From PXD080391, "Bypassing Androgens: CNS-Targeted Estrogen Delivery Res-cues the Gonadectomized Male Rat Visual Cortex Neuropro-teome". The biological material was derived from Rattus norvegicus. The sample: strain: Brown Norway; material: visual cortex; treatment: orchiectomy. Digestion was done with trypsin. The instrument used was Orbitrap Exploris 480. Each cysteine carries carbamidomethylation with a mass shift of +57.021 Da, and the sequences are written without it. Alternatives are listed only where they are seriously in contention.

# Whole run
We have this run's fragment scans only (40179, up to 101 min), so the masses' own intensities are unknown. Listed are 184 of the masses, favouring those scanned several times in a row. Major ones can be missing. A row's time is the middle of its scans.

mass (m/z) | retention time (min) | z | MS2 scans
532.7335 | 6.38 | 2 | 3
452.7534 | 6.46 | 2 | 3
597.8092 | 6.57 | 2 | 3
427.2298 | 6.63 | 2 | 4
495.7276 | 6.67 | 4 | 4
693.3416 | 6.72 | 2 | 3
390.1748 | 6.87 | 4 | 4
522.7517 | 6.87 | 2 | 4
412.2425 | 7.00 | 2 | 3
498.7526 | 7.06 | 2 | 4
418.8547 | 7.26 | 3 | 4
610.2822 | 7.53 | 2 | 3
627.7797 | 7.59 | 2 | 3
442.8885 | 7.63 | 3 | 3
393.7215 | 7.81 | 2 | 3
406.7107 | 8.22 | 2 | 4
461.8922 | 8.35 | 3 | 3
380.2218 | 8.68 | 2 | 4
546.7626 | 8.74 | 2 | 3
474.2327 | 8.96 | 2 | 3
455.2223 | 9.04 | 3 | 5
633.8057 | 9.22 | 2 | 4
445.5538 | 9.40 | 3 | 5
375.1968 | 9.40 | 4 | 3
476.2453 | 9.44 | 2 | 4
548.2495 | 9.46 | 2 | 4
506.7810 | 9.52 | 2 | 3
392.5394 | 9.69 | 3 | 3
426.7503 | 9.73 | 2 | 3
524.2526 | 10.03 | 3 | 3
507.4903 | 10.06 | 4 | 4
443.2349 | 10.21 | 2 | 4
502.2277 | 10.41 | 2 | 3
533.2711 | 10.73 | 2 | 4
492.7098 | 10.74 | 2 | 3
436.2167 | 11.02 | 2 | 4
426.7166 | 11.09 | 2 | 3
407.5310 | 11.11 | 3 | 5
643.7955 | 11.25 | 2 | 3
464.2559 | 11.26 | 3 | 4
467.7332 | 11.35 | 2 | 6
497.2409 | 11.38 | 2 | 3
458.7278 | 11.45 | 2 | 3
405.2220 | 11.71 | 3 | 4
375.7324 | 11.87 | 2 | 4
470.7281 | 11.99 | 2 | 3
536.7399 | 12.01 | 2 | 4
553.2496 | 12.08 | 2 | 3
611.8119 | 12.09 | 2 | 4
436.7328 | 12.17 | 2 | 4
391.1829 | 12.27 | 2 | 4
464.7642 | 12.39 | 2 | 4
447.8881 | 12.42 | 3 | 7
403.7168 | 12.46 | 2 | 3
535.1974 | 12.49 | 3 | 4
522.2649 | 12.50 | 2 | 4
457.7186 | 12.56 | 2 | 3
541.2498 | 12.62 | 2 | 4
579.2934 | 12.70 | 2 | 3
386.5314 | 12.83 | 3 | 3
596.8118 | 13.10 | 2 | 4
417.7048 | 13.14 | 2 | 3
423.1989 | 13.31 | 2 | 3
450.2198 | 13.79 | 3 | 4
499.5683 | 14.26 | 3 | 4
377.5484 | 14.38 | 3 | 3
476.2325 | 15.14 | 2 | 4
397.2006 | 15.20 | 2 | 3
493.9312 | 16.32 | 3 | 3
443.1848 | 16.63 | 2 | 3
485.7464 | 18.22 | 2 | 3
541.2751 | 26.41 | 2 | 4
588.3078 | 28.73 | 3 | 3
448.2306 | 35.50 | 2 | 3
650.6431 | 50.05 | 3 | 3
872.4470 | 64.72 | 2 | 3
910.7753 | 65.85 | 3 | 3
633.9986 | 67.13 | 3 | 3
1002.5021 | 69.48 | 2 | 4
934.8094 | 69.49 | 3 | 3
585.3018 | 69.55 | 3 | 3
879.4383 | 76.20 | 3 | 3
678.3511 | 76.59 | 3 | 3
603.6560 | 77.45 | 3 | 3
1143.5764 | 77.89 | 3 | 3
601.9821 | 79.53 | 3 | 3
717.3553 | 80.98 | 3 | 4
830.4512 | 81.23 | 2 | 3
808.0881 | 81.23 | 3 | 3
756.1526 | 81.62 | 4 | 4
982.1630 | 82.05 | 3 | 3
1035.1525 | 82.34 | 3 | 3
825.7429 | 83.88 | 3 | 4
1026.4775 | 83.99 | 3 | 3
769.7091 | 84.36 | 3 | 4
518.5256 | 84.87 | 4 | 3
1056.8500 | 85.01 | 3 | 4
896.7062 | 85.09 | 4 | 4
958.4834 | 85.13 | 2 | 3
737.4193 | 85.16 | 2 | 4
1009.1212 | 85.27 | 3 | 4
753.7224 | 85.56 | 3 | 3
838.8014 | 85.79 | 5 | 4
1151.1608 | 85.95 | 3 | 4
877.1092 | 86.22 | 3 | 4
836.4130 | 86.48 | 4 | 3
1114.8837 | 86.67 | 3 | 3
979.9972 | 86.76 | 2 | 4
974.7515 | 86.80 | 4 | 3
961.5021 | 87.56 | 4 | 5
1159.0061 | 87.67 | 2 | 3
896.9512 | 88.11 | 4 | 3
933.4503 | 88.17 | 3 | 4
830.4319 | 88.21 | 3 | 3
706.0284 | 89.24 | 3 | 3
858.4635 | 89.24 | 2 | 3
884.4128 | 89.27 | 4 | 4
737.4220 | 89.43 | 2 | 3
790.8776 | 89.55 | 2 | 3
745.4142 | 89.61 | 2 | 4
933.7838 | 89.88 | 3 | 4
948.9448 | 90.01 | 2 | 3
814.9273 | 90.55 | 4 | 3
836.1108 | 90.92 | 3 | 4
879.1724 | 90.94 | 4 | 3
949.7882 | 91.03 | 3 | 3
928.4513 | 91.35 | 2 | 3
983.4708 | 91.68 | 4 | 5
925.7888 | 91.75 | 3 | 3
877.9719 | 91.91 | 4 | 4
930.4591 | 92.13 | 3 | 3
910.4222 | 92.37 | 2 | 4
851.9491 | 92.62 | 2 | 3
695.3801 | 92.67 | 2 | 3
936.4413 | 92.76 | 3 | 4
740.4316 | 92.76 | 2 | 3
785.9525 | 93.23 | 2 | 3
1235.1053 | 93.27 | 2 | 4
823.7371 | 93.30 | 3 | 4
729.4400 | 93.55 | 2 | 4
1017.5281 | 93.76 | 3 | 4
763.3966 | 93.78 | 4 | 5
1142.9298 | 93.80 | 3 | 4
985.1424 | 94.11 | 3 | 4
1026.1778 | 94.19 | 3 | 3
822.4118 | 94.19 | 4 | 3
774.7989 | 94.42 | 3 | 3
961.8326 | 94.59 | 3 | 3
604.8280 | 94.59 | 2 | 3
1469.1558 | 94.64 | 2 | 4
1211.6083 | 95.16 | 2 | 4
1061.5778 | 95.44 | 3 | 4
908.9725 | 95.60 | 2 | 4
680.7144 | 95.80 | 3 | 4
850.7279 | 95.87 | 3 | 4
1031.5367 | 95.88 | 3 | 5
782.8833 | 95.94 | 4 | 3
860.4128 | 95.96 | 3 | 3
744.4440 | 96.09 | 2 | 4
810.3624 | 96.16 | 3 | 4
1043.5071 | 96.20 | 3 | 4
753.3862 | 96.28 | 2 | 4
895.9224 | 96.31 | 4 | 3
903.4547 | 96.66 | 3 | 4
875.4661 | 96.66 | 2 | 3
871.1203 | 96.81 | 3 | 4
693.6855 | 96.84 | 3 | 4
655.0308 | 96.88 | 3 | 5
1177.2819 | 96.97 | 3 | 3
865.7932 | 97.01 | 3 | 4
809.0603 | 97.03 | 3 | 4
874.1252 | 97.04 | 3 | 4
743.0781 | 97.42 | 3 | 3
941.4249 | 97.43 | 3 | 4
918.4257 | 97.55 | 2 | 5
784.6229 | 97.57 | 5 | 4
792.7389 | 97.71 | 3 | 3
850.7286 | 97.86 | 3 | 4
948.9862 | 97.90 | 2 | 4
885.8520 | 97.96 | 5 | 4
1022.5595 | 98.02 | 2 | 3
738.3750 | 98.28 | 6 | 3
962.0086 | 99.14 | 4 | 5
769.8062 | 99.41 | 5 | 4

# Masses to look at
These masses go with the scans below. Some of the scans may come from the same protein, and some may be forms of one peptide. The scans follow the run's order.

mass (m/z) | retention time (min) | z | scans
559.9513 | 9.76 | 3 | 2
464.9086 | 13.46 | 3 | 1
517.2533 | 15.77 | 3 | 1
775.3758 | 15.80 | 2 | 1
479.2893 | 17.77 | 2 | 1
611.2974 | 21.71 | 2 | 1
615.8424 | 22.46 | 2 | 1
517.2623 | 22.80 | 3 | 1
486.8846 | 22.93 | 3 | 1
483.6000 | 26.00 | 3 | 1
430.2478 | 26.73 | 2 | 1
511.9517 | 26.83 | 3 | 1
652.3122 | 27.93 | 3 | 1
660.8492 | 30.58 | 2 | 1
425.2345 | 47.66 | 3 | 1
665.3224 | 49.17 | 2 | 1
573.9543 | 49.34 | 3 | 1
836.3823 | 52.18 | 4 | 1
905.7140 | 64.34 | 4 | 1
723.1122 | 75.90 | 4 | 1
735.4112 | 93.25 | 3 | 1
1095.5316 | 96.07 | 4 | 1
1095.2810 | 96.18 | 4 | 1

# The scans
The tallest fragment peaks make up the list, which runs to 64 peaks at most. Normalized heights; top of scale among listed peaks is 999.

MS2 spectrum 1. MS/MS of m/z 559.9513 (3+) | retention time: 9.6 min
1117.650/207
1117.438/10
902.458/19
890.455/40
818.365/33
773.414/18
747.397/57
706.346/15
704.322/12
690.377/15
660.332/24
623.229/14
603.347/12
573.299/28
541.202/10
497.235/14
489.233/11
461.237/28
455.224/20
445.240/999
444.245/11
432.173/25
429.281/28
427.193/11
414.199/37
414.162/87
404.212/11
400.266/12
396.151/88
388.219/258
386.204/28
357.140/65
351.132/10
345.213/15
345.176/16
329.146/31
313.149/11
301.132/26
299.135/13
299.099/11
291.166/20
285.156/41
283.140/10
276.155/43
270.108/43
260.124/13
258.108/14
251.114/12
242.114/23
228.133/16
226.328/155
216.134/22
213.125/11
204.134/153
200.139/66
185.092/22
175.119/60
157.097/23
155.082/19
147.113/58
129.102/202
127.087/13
Match: KSTGDSQNLGSSSPGKK
Chance of being right: 90%
Also possible: n/a
Source protein: a variant or close relative of Growth arrest-specific protein 7 (Gas7, O55148)
What each peak is: [(129.102, "y1-H2O"), (147.113, "y1"), (216.134, "b2"), (429.281, "y4"), (461.237, "a5"), (489.233, "b5"), (603.347, "y6"), (690.377, "y7"), (704.322, "b7"), (747.397, "y8"), (818.365, "b8")]

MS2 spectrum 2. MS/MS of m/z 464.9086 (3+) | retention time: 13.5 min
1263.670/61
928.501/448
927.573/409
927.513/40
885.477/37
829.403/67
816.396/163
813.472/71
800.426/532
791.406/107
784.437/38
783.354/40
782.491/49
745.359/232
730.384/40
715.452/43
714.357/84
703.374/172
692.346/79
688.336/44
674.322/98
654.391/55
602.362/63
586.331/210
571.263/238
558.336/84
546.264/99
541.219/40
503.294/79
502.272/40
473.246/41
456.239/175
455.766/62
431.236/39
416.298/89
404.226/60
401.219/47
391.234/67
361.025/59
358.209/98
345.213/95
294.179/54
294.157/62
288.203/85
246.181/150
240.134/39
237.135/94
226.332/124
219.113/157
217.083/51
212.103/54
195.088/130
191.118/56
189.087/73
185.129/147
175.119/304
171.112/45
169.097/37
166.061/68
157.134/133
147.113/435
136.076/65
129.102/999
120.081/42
Match: KCDHHIADLRK
Chance of being right: 90%
Also possible: n/a
Source protein: Growth arrest-specific protein 7 (Gas7, O55148)
What each peak is: [(129.102, "y1-H2O"), (147.113, "y1"), (416.298, "y3"), (541.219, "b4"), (602.362, "y5"), (715.452, "y6")]
Likely also present: HGVYNPNK, charge 2, m/z 464.74; its peaks: b2 195.088, b3 294.157, y3 358.209, b5 571.263, y7 791.406

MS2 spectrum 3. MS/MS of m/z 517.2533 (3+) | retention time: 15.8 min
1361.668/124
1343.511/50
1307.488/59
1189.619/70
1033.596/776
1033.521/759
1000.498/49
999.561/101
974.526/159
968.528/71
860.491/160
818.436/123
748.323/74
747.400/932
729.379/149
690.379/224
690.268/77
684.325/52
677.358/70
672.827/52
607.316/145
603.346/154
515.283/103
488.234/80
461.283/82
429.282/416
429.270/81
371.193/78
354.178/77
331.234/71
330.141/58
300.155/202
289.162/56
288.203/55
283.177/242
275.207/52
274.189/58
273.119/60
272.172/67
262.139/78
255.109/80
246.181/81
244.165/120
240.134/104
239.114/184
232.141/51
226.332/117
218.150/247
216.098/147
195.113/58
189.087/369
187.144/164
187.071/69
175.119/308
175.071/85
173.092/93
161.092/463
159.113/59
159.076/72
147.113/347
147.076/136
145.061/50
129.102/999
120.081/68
Relative to scan 1, this peptide measures about 128.09 Da lighter. Shared peaks include that scan's y1, y4, y6, y7 and y8. Shifted by that mass: that scan's b8 to 690.268 (b7 here).
Match: STGDSQNLGSSSPGKK
Chance of being right: 99%
Also possible: n/a
Source protein: a variant or close relative of Growth arrest-specific protein 7 (Gas7, O55148)
What each peak is: [(129.102, "y1-H2O"), (147.113, "y1"), (161.092, "a2"), (189.087, "b2"), (275.207, "y2"), (283.177, "internal-PGK"), (330.141, "internal-SQN"), (429.282, "y4"), (603.346, "y6"), (672.827, "y14-NH3++"), (690.268, "b7"), (690.379, "y7"), (747.400, "y8"), (860.491, "y9"), (974.526, "y10"), (1189.619, "y12"), (1361.668, "y14")]

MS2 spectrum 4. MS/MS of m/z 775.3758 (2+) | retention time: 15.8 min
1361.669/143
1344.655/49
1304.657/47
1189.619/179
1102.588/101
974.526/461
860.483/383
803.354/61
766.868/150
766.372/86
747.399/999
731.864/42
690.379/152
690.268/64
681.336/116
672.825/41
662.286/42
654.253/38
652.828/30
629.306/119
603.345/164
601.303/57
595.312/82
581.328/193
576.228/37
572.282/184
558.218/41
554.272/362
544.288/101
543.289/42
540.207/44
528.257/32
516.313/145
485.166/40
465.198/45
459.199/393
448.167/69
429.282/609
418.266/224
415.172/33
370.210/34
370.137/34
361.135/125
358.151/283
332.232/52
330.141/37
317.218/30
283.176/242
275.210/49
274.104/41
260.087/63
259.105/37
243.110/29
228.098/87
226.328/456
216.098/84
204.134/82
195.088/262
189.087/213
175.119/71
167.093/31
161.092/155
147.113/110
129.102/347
The same neutral mass as scan 3, in a different charge state and at about the same time. Recurring here: scan 3's y4, y6, y7, y8, y9, y10, y12 and y14.
Match: STGDSQNLGSSSPGKK
Chance of being right: 99%
Also possible: n/a
Source protein: a variant or close relative of Growth arrest-specific protein 7 (Gas7, O55148)
What each peak is: [(129.102, "y1-H2O"), (147.113, "y1"), (161.092, "a2"), (189.087, "b2"), (216.098, "internal-SQ"), (228.098, "b3-H2O"), (243.110, "internal-QN"), (260.087, "internal-GDS"), (274.104, "internal-TGD"), (275.210, "y2"), (283.176, "internal-PGK"), (330.141, "internal-SQN"), (332.232, "y3"), (361.135, "b4"), (370.210, "internal-SPGK"), (429.282, "y4"), (448.167, "b5"), (516.313, "y5"), (558.218, "b6-H2O"), (576.228, "b6"), (595.312, "y12++"), (603.345, "y6"), (652.828, "y13++"), (672.825, "y14-NH3++"), (681.336, "y14++"), (690.268, "b7"), (690.379, "y7"), (731.864, "y15++"), (747.399, "y8"), (766.372, "p-H2O++"), (766.868, "p-NH3++"), (803.354, "b8"), (860.483, "y9"), (974.526, "y10"), (1102.588, "y11"), (1189.619, "y12"), (1361.669, "y14")]

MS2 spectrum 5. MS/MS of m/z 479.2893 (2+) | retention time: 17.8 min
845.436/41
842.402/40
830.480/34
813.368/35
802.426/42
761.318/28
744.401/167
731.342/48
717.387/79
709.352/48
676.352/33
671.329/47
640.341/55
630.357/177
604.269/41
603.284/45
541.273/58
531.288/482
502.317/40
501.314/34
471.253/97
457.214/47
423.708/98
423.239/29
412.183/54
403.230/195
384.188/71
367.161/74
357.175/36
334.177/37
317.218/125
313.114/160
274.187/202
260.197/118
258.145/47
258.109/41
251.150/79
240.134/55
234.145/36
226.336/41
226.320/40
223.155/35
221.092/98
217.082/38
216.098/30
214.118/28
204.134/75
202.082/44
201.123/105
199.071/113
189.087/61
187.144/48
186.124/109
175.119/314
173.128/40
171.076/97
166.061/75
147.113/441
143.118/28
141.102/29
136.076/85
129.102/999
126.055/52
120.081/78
Match: KIAQAEGLK
Chance of being right: 90%
Also possible: n/a
Source protein: Histidine triad nucleotide binding protein 2 (Hint2, D4AB01)
What each peak is: [(129.102, "y1-H2O"), (147.113, "y1"), (260.197, "y2"), (317.218, "y3")]

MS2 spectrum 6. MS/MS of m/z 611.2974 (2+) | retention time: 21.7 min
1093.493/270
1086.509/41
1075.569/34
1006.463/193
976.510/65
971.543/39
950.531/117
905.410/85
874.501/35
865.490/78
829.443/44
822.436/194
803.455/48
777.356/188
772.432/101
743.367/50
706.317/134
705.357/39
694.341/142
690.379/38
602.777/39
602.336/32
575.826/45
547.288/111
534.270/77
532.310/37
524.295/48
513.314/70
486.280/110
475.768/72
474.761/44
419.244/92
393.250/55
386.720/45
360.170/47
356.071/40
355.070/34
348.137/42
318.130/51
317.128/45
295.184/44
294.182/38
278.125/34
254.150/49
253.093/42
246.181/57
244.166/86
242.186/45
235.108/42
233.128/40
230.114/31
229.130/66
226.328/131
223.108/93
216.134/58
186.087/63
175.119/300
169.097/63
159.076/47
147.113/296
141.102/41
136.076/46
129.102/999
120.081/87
Match: KSTQAGDDLMR
Chance of being right: 99%
Also possible: n/a
Source protein: Growth arrest-specific protein 7 (Gas7, O55148)
What each peak is: [(175.119, "y1"), (216.134, "b2"), (419.244, "y3"), (534.270, "y4"), (706.317, "y6"), (777.356, "y7"), (905.410, "y8"), (1006.463, "y9"), (1093.493, "y10")]
Likely also present: ASIKKGEDFVK, charge 2, m/z 611.35; its peaks: y1 147.113, b2 159.076, y2 246.181, y3 393.250, y6 694.341, y7 822.436, b8 829.443, y8 950.531, b9 976.510

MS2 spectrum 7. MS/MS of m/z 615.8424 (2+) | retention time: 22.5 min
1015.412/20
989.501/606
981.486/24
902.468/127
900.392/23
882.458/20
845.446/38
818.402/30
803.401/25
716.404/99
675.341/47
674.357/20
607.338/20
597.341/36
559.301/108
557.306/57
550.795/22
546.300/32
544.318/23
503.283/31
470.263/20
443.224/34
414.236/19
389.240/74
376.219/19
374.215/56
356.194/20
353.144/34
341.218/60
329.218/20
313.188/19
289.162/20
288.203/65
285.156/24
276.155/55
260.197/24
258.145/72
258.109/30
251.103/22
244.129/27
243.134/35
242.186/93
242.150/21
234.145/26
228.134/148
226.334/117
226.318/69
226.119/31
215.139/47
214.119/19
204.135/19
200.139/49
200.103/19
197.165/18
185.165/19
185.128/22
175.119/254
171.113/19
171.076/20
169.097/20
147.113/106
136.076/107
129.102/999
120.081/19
Match: LKSGETAANIAR
Chance of being right: 99%
Also possible: n/a
Source protein: Adhesion G protein-coupled receptor L3 (Adgrl3, Q9Z173)
What each peak is: [(175.119, "y1"), (226.119, "internal-TAA-H2O"), (242.186, "b2"), (244.129, "internal-TAA"), (329.218, "b3"), (443.224, "y9-NH3++"), (544.318, "y5"), (559.301, "y11++"), (716.404, "y7"), (845.446, "y8"), (902.468, "y9"), (989.501, "y10")]

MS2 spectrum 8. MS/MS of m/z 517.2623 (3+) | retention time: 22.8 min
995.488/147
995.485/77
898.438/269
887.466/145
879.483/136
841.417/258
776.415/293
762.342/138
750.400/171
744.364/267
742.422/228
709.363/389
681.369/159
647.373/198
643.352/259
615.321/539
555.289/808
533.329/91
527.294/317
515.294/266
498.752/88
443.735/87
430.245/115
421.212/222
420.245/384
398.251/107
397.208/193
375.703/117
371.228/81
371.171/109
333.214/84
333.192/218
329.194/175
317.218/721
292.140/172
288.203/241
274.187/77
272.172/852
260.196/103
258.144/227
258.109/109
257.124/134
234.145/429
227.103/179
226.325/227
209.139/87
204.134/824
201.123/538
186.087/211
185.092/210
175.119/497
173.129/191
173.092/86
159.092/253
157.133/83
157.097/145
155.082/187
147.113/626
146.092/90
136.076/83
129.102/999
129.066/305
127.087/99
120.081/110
Match: RATPEPGPESGQAPR
Chance of being right: 99%
Also possible: n/a
Source protein: C2 calcium-dependent domain containing 4C (C2cd4c, A0ABK0LDH7)
What each peak is: [(175.119, "y1"), (272.172, "y2"), (329.194, "b3"), (421.212, "y8++"), (527.294, "a5"), (555.289, "b5"), (615.321, "y6"), (681.369, "a7"), (709.363, "b7"), (744.364, "y7"), (841.417, "y8"), (898.438, "y9"), (995.488, "y10")]
Likely also present: AGQENISVSK, charge 2, m/z 516.77; its peaks: b2 129.066, y1 147.113, y2 234.145, b3 257.124, y3 333.214, y4 420.245, y5 533.329, y6 647.373, y7 776.415

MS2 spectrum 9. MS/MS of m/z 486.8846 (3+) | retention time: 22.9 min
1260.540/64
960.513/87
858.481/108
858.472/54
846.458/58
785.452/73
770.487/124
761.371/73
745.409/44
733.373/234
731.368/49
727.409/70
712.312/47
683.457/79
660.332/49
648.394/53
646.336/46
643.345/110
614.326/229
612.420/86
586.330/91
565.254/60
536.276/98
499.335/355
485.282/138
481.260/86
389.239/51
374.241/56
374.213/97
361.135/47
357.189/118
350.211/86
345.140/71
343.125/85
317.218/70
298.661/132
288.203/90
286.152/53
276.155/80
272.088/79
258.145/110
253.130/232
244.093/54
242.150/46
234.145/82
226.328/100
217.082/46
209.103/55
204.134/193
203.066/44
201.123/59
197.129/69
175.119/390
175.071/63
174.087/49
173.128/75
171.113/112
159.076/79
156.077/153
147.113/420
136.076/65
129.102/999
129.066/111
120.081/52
Match: TPMCAHCNQAIR
Chance of being right: 90%
Also possible: n/a
Source protein: PDZ and LIM domain protein 5 (Pdlim5, Q62920)
What each peak is: [(171.113, "a2"), (175.119, "y1"), (288.203, "y2"), (565.254, "y9++"), (761.371, "y6"), (1260.540, "y10")]
Likely also present: RAEKELSEQIEK, charge 3, m/z 487.26; its peaks: y1 147.113, y2 276.155, b3 357.189, y3 389.239, b4 485.282, b5 614.326, y5 646.336, b6 727.409, y6 733.373, y7 846.458

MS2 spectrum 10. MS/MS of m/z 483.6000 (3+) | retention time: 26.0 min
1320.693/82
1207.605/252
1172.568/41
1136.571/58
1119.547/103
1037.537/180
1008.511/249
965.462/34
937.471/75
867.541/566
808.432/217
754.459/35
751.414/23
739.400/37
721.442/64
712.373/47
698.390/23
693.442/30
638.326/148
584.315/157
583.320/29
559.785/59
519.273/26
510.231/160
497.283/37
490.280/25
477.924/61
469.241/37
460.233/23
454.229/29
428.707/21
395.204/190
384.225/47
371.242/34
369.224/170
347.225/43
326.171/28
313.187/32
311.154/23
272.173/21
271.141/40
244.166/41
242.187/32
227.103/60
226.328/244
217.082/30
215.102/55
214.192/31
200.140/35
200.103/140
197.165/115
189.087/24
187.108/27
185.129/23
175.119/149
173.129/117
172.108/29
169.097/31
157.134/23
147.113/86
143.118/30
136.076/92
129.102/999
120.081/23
Relative to scan 5, this peptide measures about 491.21 Da heavier. Shifted by that mass: scan 5's y1 to 638.326 (y5 here), y2 to 751.414 (y6 here), y3 to 808.432 (y7 here).
Match: KIAQAEGLKDGYR
Chance of being right: 99%
Also possible: n/a
Source protein: Histidine triad nucleotide binding protein 2 (Hint2, D4AB01)
What each peak is: [(136.076, "immonium Y"), (175.119, "y1"), (214.192, "a2"), (242.187, "b2"), (271.141, "internal-AQA"), (311.154, "y5-NH3++"), (313.187, "internal-IAQ"), (384.225, "internal-IAQA"), (395.204, "y3"), (460.233, "y8-H2O++"), (469.241, "y8++"), (477.924, "p-NH3+++"), (510.231, "y4"), (559.785, "y10-H2O++"), (638.326, "y5"), (698.390, "b7"), (751.414, "y6"), (808.432, "y7"), (937.471, "y8"), (1008.511, "y9"), (1119.547, "y10-NH3"), (1136.571, "y10"), (1207.605, "y11"), (1320.693, "y12")]
Likely also present: VDAKPEVQSQPPR, charge 3, m/z 484.26; its peaks: b2 215.102, y2 272.173, y3 369.224, y4 497.283, y5 584.315, y6 712.373, b7 739.400, y9 1037.537

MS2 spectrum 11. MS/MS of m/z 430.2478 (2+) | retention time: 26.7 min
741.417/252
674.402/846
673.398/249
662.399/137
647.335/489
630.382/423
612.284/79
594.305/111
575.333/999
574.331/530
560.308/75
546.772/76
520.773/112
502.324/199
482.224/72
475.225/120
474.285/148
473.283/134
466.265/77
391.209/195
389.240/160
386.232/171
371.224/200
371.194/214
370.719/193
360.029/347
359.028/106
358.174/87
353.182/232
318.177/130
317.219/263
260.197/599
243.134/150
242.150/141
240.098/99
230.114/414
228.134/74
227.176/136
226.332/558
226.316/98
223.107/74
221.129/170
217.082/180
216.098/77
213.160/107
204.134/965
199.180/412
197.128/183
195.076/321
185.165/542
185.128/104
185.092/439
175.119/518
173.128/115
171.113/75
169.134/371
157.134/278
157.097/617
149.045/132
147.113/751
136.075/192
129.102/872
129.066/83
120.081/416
Match: TQQLEIK
Chance of being right: 70%
Also possible: TQQLELK (30%)
Source protein: Growth arrest-specific protein 7 (Gas7, O55148) (or a close relative)
What each peak is for the first candidate: [(129.102, "y1-H2O"), (147.113, "y1"), (230.114, "b2"), (260.197, "y2"), (358.174, "b3"), (370.719, "y6-H2O++"), (389.240, "y3"), (502.324, "y4"), (630.382, "y5"), (741.417, "y6-NH3")]

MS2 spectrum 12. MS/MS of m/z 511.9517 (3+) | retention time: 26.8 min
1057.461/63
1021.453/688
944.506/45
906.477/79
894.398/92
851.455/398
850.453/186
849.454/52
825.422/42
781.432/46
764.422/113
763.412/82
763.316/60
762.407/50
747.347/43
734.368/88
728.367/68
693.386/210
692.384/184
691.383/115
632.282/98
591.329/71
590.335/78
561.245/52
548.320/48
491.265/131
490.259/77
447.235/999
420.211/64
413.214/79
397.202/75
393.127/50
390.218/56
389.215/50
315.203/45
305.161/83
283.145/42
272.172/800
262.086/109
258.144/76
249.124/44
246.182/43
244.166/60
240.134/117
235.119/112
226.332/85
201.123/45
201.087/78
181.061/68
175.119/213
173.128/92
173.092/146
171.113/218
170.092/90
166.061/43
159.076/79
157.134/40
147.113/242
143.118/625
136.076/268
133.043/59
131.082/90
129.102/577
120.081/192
Match: KGAVPHSSPNLAEVK
Chance of being right: 60%
Also possible: n/a
Source protein: Protein deacetylase HDAC6 (Hdac6, A0A8I6GM68), if the peptide is right
What each peak is: [(120.081, "b3-H2O++"), (129.102, "y1-H2O"), (147.113, "y1"), (240.134, "b3-NH3"), (246.182, "y2"), (590.335, "b6"), (944.506, "y9")]

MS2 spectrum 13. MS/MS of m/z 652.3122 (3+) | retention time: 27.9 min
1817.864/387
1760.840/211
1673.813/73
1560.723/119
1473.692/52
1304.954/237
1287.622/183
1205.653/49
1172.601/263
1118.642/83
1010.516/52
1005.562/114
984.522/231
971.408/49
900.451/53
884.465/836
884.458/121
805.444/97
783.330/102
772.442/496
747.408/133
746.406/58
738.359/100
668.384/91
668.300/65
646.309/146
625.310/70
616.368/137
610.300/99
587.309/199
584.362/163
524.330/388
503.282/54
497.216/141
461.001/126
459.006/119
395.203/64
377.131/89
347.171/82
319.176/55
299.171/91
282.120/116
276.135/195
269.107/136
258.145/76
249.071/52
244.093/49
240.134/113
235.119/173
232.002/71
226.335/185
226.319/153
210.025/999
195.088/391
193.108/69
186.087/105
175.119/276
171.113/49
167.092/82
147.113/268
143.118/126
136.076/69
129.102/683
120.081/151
Match: HGSLSADDSTPDTSPGVRR
Chance of being right: 99%
Also possible: n/a
Source protein: C2 calcium-dependent domain containing 4C (C2cd4c, A0ABK0LDH7)
What each peak is: [(167.092, "a2"), (175.119, "y1"), (195.088, "b2"), (240.134, "internal-GSL-H2O"), (258.145, "internal-GSL"), (282.120, "b3"), (395.203, "b4"), (584.362, "y5"), (646.309, "p-H2O+++"), (668.300, "b7"), (772.442, "y7"), (783.330, "b8"), (971.408, "b10"), (984.522, "y9"), (1172.601, "y11"), (1287.622, "y12"), (1473.692, "y14"), (1560.723, "y15"), (1673.813, "y16"), (1760.840, "y17"), (1817.864, "y18")]

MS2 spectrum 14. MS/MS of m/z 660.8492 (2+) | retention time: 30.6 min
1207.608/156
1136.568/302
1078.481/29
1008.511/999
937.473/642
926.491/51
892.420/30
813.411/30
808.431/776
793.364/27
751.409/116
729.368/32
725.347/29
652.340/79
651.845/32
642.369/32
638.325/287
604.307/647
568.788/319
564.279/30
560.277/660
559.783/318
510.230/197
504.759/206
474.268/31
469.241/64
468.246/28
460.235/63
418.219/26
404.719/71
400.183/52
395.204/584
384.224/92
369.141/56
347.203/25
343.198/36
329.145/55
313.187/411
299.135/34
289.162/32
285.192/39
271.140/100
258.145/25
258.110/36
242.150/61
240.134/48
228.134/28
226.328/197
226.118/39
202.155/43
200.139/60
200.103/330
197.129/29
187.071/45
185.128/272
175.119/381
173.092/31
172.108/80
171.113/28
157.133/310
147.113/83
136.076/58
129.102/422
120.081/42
Compared with scan 10, the neutral mass is about 128.09 Da lighter. The peaks in common include that scan's y5, y6, y7, y8, y8++, y9, y10 and y11.
Match: IAQAEGLKDGYR
Chance of being right: 99%
Also possible: n/a
Source protein: Histidine triad nucleotide binding protein 2 (Hint2, D4AB01)
What each peak is: [(136.076, "immonium Y"), (157.133, "a2"), (171.113, "internal-GL"), (172.108, "internal-AQ-CO"), (175.119, "y1"), (185.128, "b2"), (187.071, "internal-EG"), (200.103, "internal-AQ"), (258.110, "internal-AEG"), (271.140, "internal-AQA"), (285.192, "a3"), (313.187, "b3"), (329.145, "internal-QAE"), (384.224, "b4"), (395.204, "y3"), (400.183, "internal-AQAE"), (404.719, "y7++"), (460.235, "y8-H2O++"), (469.241, "y8++"), (504.759, "y9++"), (510.230, "y4"), (559.783, "y10-H2O++"), (560.277, "y10-NH3++"), (568.788, "y10++"), (604.307, "y11++"), (638.325, "y5"), (651.845, "p-H2O++"), (652.340, "p-NH3++"), (751.409, "y6"), (808.431, "y7"), (926.491, "b9"), (937.473, "y8"), (1008.511, "y9"), (1136.568, "y10"), (1207.608, "y11")]

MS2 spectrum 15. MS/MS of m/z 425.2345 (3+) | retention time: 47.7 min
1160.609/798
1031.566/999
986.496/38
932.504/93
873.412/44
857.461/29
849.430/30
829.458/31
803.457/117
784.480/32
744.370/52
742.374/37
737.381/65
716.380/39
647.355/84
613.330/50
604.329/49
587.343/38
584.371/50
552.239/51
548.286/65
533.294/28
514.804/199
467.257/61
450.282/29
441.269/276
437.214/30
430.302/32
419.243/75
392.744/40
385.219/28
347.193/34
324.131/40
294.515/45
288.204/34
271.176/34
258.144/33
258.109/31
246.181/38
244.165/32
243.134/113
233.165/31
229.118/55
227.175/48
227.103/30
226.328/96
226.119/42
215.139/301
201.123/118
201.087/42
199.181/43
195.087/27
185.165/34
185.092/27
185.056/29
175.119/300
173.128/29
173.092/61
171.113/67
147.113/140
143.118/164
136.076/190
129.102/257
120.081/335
Match: LEVERVEMIR
Chance of being right: 99%
Also possible: n/a
Source protein: Growth arrest-specific protein 7 (Gas7, O55148)
What each peak is: [(175.119, "y1"), (201.123, "internal-EV-CO"), (215.139, "a2"), (229.118, "internal-EV"), (243.134, "b2"), (271.176, "y2-NH3"), (288.204, "y2"), (385.219, "internal-VER"), (419.243, "y3"), (548.286, "y4"), (647.355, "y5"), (803.457, "y6"), (932.504, "y7"), (986.496, "b8"), (1031.566, "y8"), (1160.609, "y9")]

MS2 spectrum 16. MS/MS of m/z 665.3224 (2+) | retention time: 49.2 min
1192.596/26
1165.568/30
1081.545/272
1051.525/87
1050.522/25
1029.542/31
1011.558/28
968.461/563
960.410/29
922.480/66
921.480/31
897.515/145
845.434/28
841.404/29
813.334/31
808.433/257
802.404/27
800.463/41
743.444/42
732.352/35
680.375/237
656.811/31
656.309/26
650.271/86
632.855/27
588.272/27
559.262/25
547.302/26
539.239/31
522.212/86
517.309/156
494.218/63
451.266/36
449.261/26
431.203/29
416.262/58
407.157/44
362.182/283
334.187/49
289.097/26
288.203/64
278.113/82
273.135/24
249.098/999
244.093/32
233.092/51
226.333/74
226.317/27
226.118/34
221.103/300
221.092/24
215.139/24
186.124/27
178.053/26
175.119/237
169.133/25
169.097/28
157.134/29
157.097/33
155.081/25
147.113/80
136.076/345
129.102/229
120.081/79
Match: [Gln->pyro-Glu]-QHLCQYTQLR
Chance of being right: 99%
Also possible: n/a
Source protein: Growth arrest-specific protein 7 (Gas7, O55148)
What each peak is: [(136.076, "immonium Y"), (175.119, "y1"), (221.103, "a2"), (249.098, "b2"), (288.203, "y2"), (289.097, "internal-CQ"), (334.187, "a3"), (362.182, "b3"), (416.262, "y3"), (494.218, "a4"), (517.309, "y4"), (522.212, "b4"), (539.239, "internal-HLCQ"), (650.271, "b5"), (656.811, "p-NH3++"), (680.375, "y5"), (808.433, "y6"), (813.334, "b6"), (968.461, "y7"), (1081.545, "y8")]
Likely also present: YNEIQNDYLR, charge 2, m/z 664.32; its peaks: b2 278.113, b3 407.157, y3 451.266, y7 921.480, y8 1050.522

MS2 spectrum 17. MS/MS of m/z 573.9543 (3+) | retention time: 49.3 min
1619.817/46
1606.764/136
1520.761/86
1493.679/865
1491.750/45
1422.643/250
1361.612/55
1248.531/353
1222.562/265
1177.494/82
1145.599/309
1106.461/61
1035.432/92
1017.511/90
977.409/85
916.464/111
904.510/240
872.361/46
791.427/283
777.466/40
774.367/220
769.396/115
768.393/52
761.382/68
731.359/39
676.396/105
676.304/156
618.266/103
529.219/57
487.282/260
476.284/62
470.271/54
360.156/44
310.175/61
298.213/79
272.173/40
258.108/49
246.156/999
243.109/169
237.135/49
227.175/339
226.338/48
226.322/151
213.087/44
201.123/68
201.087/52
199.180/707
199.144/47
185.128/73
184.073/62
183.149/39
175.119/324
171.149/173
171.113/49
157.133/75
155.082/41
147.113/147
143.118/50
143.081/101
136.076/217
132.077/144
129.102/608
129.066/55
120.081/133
Match: LLAAEGLYDRPCDAR
Chance of being right: 99%
Also possible: n/a
Source protein: C2 calcium-dependent domain containing 4C (C2cd4c, A0ABK0LDH7)
What each peak is: [(136.076, "immonium Y"), (143.081, "internal-AA"), (143.118, "internal-GL-CO"), (157.133, "internal-LA-CO"), (171.113, "internal-GL"), (175.119, "y1"), (185.128, "internal-LA"), (199.180, "a2"), (201.087, "internal-AE"), (227.175, "b2"), (246.156, "y2"), (258.108, "internal-AEG"), (298.213, "b3"), (529.219, "internal-DRPC"), (618.266, "y5"), (676.304, "y11++"), (774.367, "y6"), (872.361, "y7-NH3"), (1035.432, "y8-NH3"), (1222.562, "y10"), (1422.643, "y12"), (1493.679, "y13"), (1606.764, "y14")]

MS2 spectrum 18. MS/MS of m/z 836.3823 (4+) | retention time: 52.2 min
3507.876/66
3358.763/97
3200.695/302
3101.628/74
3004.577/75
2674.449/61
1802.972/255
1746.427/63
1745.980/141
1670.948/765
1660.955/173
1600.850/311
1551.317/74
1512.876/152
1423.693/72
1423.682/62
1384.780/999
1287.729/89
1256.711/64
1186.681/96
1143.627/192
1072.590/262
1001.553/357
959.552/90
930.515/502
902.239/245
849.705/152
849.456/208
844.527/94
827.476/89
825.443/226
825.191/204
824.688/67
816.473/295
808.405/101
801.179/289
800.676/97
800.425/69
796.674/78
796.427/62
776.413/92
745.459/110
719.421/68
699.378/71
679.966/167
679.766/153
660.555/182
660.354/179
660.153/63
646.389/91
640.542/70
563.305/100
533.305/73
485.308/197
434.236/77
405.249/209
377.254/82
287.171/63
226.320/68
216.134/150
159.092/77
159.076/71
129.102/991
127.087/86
Match: RYYVNTTTNETTWECPSSSSGISASPGPHR
Chance of being right: 60%
Also possible: n/a
Source protein: a variant or close relative of Growth arrest-specific protein 7 (Gas7, O55148), if the peptide is right
What each peak is: [(159.092, "immonium W"), (563.305, "y5"), (808.405, "y8"), (1423.693, "y15")]

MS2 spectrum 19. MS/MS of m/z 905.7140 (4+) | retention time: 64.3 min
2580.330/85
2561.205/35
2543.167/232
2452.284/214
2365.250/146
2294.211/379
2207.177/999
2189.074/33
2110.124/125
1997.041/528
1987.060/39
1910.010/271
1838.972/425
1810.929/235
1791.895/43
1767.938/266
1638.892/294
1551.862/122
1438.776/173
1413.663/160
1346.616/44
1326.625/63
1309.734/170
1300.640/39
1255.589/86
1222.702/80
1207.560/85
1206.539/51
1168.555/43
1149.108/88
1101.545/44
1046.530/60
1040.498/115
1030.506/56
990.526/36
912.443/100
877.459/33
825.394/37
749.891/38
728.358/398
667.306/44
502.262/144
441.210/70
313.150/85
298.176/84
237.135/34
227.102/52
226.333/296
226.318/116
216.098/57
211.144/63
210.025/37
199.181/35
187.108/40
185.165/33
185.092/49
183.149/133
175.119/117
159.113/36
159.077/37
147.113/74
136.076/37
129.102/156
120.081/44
Match: KANSTPEPSQQSASPLSAAESLESPGSNRPVVAGLR
Chance of being right: 99%
Also possible: n/a
Source protein: PDZ and LIM domain protein 5 (Pdlim5, Q62920)
What each peak is: [(159.077, "internal-SA"), (175.119, "y1"), (183.149, "internal-PL-CO"), (185.092, "internal-PS"), (211.144, "internal-PL"), (216.098, "internal-SQ"), (227.102, "internal-PE"), (298.176, "internal-SPL"), (313.150, "internal-PSQ"), (441.210, "internal-PSQQ"), (502.262, "b5"), (667.306, "internal-PEPSQQ"), (728.358, "b7"), (912.443, "b9"), (1040.498, "b10"), (1168.555, "b11"), (1222.702, "y12"), (1255.589, "b12"), (1309.734, "y13"), (1326.625, "b13"), (1413.663, "b14"), (1438.776, "y14"), (1551.862, "y15"), (1638.892, "y16"), (1767.938, "y17"), (1838.972, "y18"), (1910.010, "y19"), (1997.041, "y20"), (2110.124, "y21"), (2207.177, "y22"), (2294.211, "y23"), (2365.250, "y24"), (2452.284, "y25"), (2580.330, "y26")]

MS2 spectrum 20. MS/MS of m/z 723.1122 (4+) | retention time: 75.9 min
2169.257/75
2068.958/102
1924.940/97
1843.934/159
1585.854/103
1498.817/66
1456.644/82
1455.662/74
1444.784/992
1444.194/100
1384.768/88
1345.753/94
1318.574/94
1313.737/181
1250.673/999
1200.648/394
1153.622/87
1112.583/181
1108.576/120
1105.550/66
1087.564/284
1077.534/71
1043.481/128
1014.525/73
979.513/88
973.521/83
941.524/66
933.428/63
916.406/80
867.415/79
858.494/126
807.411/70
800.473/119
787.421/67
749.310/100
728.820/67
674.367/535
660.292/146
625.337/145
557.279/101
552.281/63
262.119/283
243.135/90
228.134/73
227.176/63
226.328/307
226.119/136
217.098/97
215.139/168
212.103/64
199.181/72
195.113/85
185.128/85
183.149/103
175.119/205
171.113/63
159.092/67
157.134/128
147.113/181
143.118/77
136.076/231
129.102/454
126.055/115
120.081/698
Match: FNVGTDDIAIEESNAIINDGKYHVVR
Chance of being right: 99%
Also possible: n/a
Source protein: Neurexin-1 (Nrxn1, Q63372)
What each peak is: [(120.081, "immonium F"), (136.076, "immonium Y"), (175.119, "y1"), (262.119, "b2"), (749.310, "b7"), (858.494, "y7"), (916.406, "b9-NH3"), (933.428, "b9"), (973.521, "y8"), (1014.525, "y18++"), (1087.564, "y9"), (1200.648, "y10"), (1313.737, "y11"), (1384.768, "y12"), (1498.817, "y13"), (1585.854, "y14"), (1843.934, "y16")]

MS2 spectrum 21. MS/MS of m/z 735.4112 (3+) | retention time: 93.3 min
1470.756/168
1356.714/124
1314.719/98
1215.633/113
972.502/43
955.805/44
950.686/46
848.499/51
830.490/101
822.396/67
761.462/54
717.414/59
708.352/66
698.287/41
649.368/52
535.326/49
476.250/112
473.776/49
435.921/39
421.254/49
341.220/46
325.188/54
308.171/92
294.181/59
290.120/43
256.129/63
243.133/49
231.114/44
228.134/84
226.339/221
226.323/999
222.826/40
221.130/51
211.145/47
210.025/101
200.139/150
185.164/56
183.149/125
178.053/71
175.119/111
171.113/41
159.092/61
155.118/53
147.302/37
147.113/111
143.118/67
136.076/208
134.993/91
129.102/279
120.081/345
Match: VAHILNLSPPLNLNPMWFK
Chance of being right: 90%
Also possible: n/a
Source protein: Hydroxysteroid dehydrogenase-like protein 2 (Hsdl2, Q4V8F9)
What each peak is: [(120.081, "immonium F"), (129.102, "y1-H2O"), (143.118, "a2"), (147.113, "y1"), (159.092, "immonium W"), (171.113, "b2"), (294.181, "y2"), (308.171, "b3"), (325.188, "internal-PLN"), (341.220, "internal-ILN"), (421.254, "b4"), (535.326, "internal-PPLNL"), (649.368, "internal-PPLNLN"), (708.352, "y5"), (761.462, "b7"), (822.396, "y6"), (830.490, "b8-H2O"), (848.499, "b8"), (1356.714, "y11")]

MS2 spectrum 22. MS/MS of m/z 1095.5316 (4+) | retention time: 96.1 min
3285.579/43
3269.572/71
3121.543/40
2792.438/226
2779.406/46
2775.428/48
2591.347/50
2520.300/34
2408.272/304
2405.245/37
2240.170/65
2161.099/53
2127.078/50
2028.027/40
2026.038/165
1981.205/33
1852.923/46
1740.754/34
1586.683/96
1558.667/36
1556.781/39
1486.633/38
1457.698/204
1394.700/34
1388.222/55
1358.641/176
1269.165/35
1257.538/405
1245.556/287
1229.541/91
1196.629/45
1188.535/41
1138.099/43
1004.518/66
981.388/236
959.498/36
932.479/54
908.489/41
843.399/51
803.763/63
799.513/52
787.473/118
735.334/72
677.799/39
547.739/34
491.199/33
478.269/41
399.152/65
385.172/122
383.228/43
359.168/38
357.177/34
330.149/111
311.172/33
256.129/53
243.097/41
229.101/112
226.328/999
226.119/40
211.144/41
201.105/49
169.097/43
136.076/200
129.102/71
Match: RSDSYQEDIYPMTPGTEPALTPDEWLGGVNRDPVLMSLK picked at isotope +1
Chance of being right: 90%
Also possible: n/a
Source protein: Coronin (Coro2b, F1LMV9)
What each peak is: [(129.102, "y1-H2O"), (136.076, "immonium Y"), (256.129, "internal-TPG"), (330.149, "internal-PMT"), (357.177, "internal-TPGT"), (359.168, "b3"), (383.228, "internal-PALT"), (385.172, "internal-PGTE"), (478.269, "y4"), (491.199, "b8++"), (547.739, "b9++"), (677.799, "b11++"), (787.473, "y7"), (981.388, "b8"), (1004.518, "y18-H2O++"), (1229.541, "a10"), (1257.538, "b10"), (1269.165, "y23++"), (1586.683, "b13"), (1740.754, "b15"), (2026.038, "y18"), (2127.078, "y19"), (2240.170, "y20"), (2408.272, "y22"), (2520.300, "y23-NH3"), (2775.428, "y26-NH3"), (2792.438, "y26"), (3121.543, "y29")]

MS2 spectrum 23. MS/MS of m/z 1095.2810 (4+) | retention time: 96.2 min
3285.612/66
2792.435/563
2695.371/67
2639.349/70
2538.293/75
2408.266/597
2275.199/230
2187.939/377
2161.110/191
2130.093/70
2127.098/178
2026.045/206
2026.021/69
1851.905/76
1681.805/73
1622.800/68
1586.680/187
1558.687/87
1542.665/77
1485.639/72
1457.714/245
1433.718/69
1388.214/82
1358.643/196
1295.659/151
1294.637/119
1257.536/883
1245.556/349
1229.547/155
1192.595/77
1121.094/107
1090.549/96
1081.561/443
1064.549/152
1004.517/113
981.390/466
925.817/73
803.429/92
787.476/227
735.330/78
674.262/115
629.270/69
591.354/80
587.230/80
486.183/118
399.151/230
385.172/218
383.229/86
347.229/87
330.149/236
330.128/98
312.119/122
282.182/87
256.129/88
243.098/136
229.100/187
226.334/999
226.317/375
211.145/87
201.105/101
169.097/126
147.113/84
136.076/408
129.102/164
Match: RSDSYQEDIYPMTPGTEPALTPDEWLGGVNRDPVLMSLK
Chance of being right: 90%
Also possible: n/a
Source protein: Coronin (Coro2b, F1LMV9)
What each peak is: [(129.102, "y1-H2O"), (136.076, "immonium Y"), (147.113, "y1"), (256.129, "internal-TPG"), (282.182, "internal-PAL"), (330.149, "internal-PMT"), (347.229, "y3"), (383.229, "internal-PALT"), (385.172, "internal-PGTE"), (591.354, "y5"), (629.270, "b10++"), (787.476, "y7"), (803.429, "y22+++"), (981.390, "b8"), (1004.517, "y18-H2O++"), (1229.547, "a10"), (1257.536, "b10"), (1388.214, "y26-NH3++"), (1485.639, "b12"), (1558.687, "a13"), (1586.680, "b13"), (2026.045, "y18"), (2127.098, "y19"), (2408.266, "y22"), (2695.371, "y25"), (2792.435, "y26")]

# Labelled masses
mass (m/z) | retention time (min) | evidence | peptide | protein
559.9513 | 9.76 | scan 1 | KSTGDSQNLGSSSPGKK | a variant or close relative of Gas7
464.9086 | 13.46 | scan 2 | KCDHHIADLRK | Gas7
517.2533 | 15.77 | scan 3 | STGDSQNLGSSSPGKK | a variant or close relative of Gas7
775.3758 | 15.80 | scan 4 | STGDSQNLGSSSPGKK | a variant or close relative of Gas7
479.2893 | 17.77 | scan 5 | KIAQAEGLK | Hint2
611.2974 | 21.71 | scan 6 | KSTQAGDDLMR | Gas7
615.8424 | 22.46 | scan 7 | LKSGETAANIAR | Adgrl3
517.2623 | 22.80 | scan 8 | RATPEPGPESGQAPR | C2cd4c
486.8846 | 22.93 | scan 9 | TPMCAHCNQAIR | Pdlim5
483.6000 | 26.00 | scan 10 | KIAQAEGLKDGYR | Hint2
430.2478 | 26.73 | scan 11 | TQQLEIK (I or L uncertain) | Gas7 (or a close relative)
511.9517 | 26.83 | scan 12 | KGAVPHSSPNLAEVK (uncertain) | Hdac6, if the peptide is right
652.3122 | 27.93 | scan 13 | HGSLSADDSTPDTSPGVRR | C2cd4c
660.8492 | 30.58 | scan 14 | IAQAEGLKDGYR | Hint2
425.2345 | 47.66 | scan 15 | LEVERVEMIR | Gas7
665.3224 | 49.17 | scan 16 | [Gln->pyro-Glu]-QHLCQYTQLR | Gas7
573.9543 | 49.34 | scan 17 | LLAAEGLYDRPCDAR | C2cd4c
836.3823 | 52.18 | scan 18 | RYYVNTTTNETTWECPSSSSGISASPGPHR (uncertain) | a variant or close relative of Gas7, if the peptide is right
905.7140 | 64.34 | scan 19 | KANSTPEPSQQSASPLSAAESLESPGSNRPVVAGLR | Pdlim5
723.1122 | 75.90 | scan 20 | FNVGTDDIAIEESNAIINDGKYHVVR | Nrxn1
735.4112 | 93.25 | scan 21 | VAHILNLSPPLNLNPMWFK | Hsdl2
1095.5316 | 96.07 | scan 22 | RSDSYQEDIYPMTPGTEPALTPDEWLGGVNRDPVLMSLK picked at isotope +1 | Coro2b
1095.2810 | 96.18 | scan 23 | RSDSYQEDIYPMTPGTEPALTPDEWLGGVNRDPVLMSLK | Coro2b

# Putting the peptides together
- Scans 1, 2, 3, 4, 6, 11, 15 and 16: 7 peptides of Growth arrest-specific protein 7 (Gas7, O55148) or of its close relatives. Scan 18 may belong here too.
- Scans 5, 10 and 14: 3 peptides of Histidine triad nucleotide binding protein 2 (Hint2, D4AB01). These scans cover residues 146-158 of its 189 residues.
- Scans 8, 13 and 17: 3 peptides of C2 calcium-dependent domain containing 4C (C2cd4c, A0ABK0LDH7). These scans cover residues 260-278, 283-297 and 327-341 of its 422 residues.
- Scans 9 and 19: 2 peptides of PDZ and LIM domain protein 5 (Pdlim5, Q62920). These scans cover residues 305-340 and 412-423 of its 591 residues.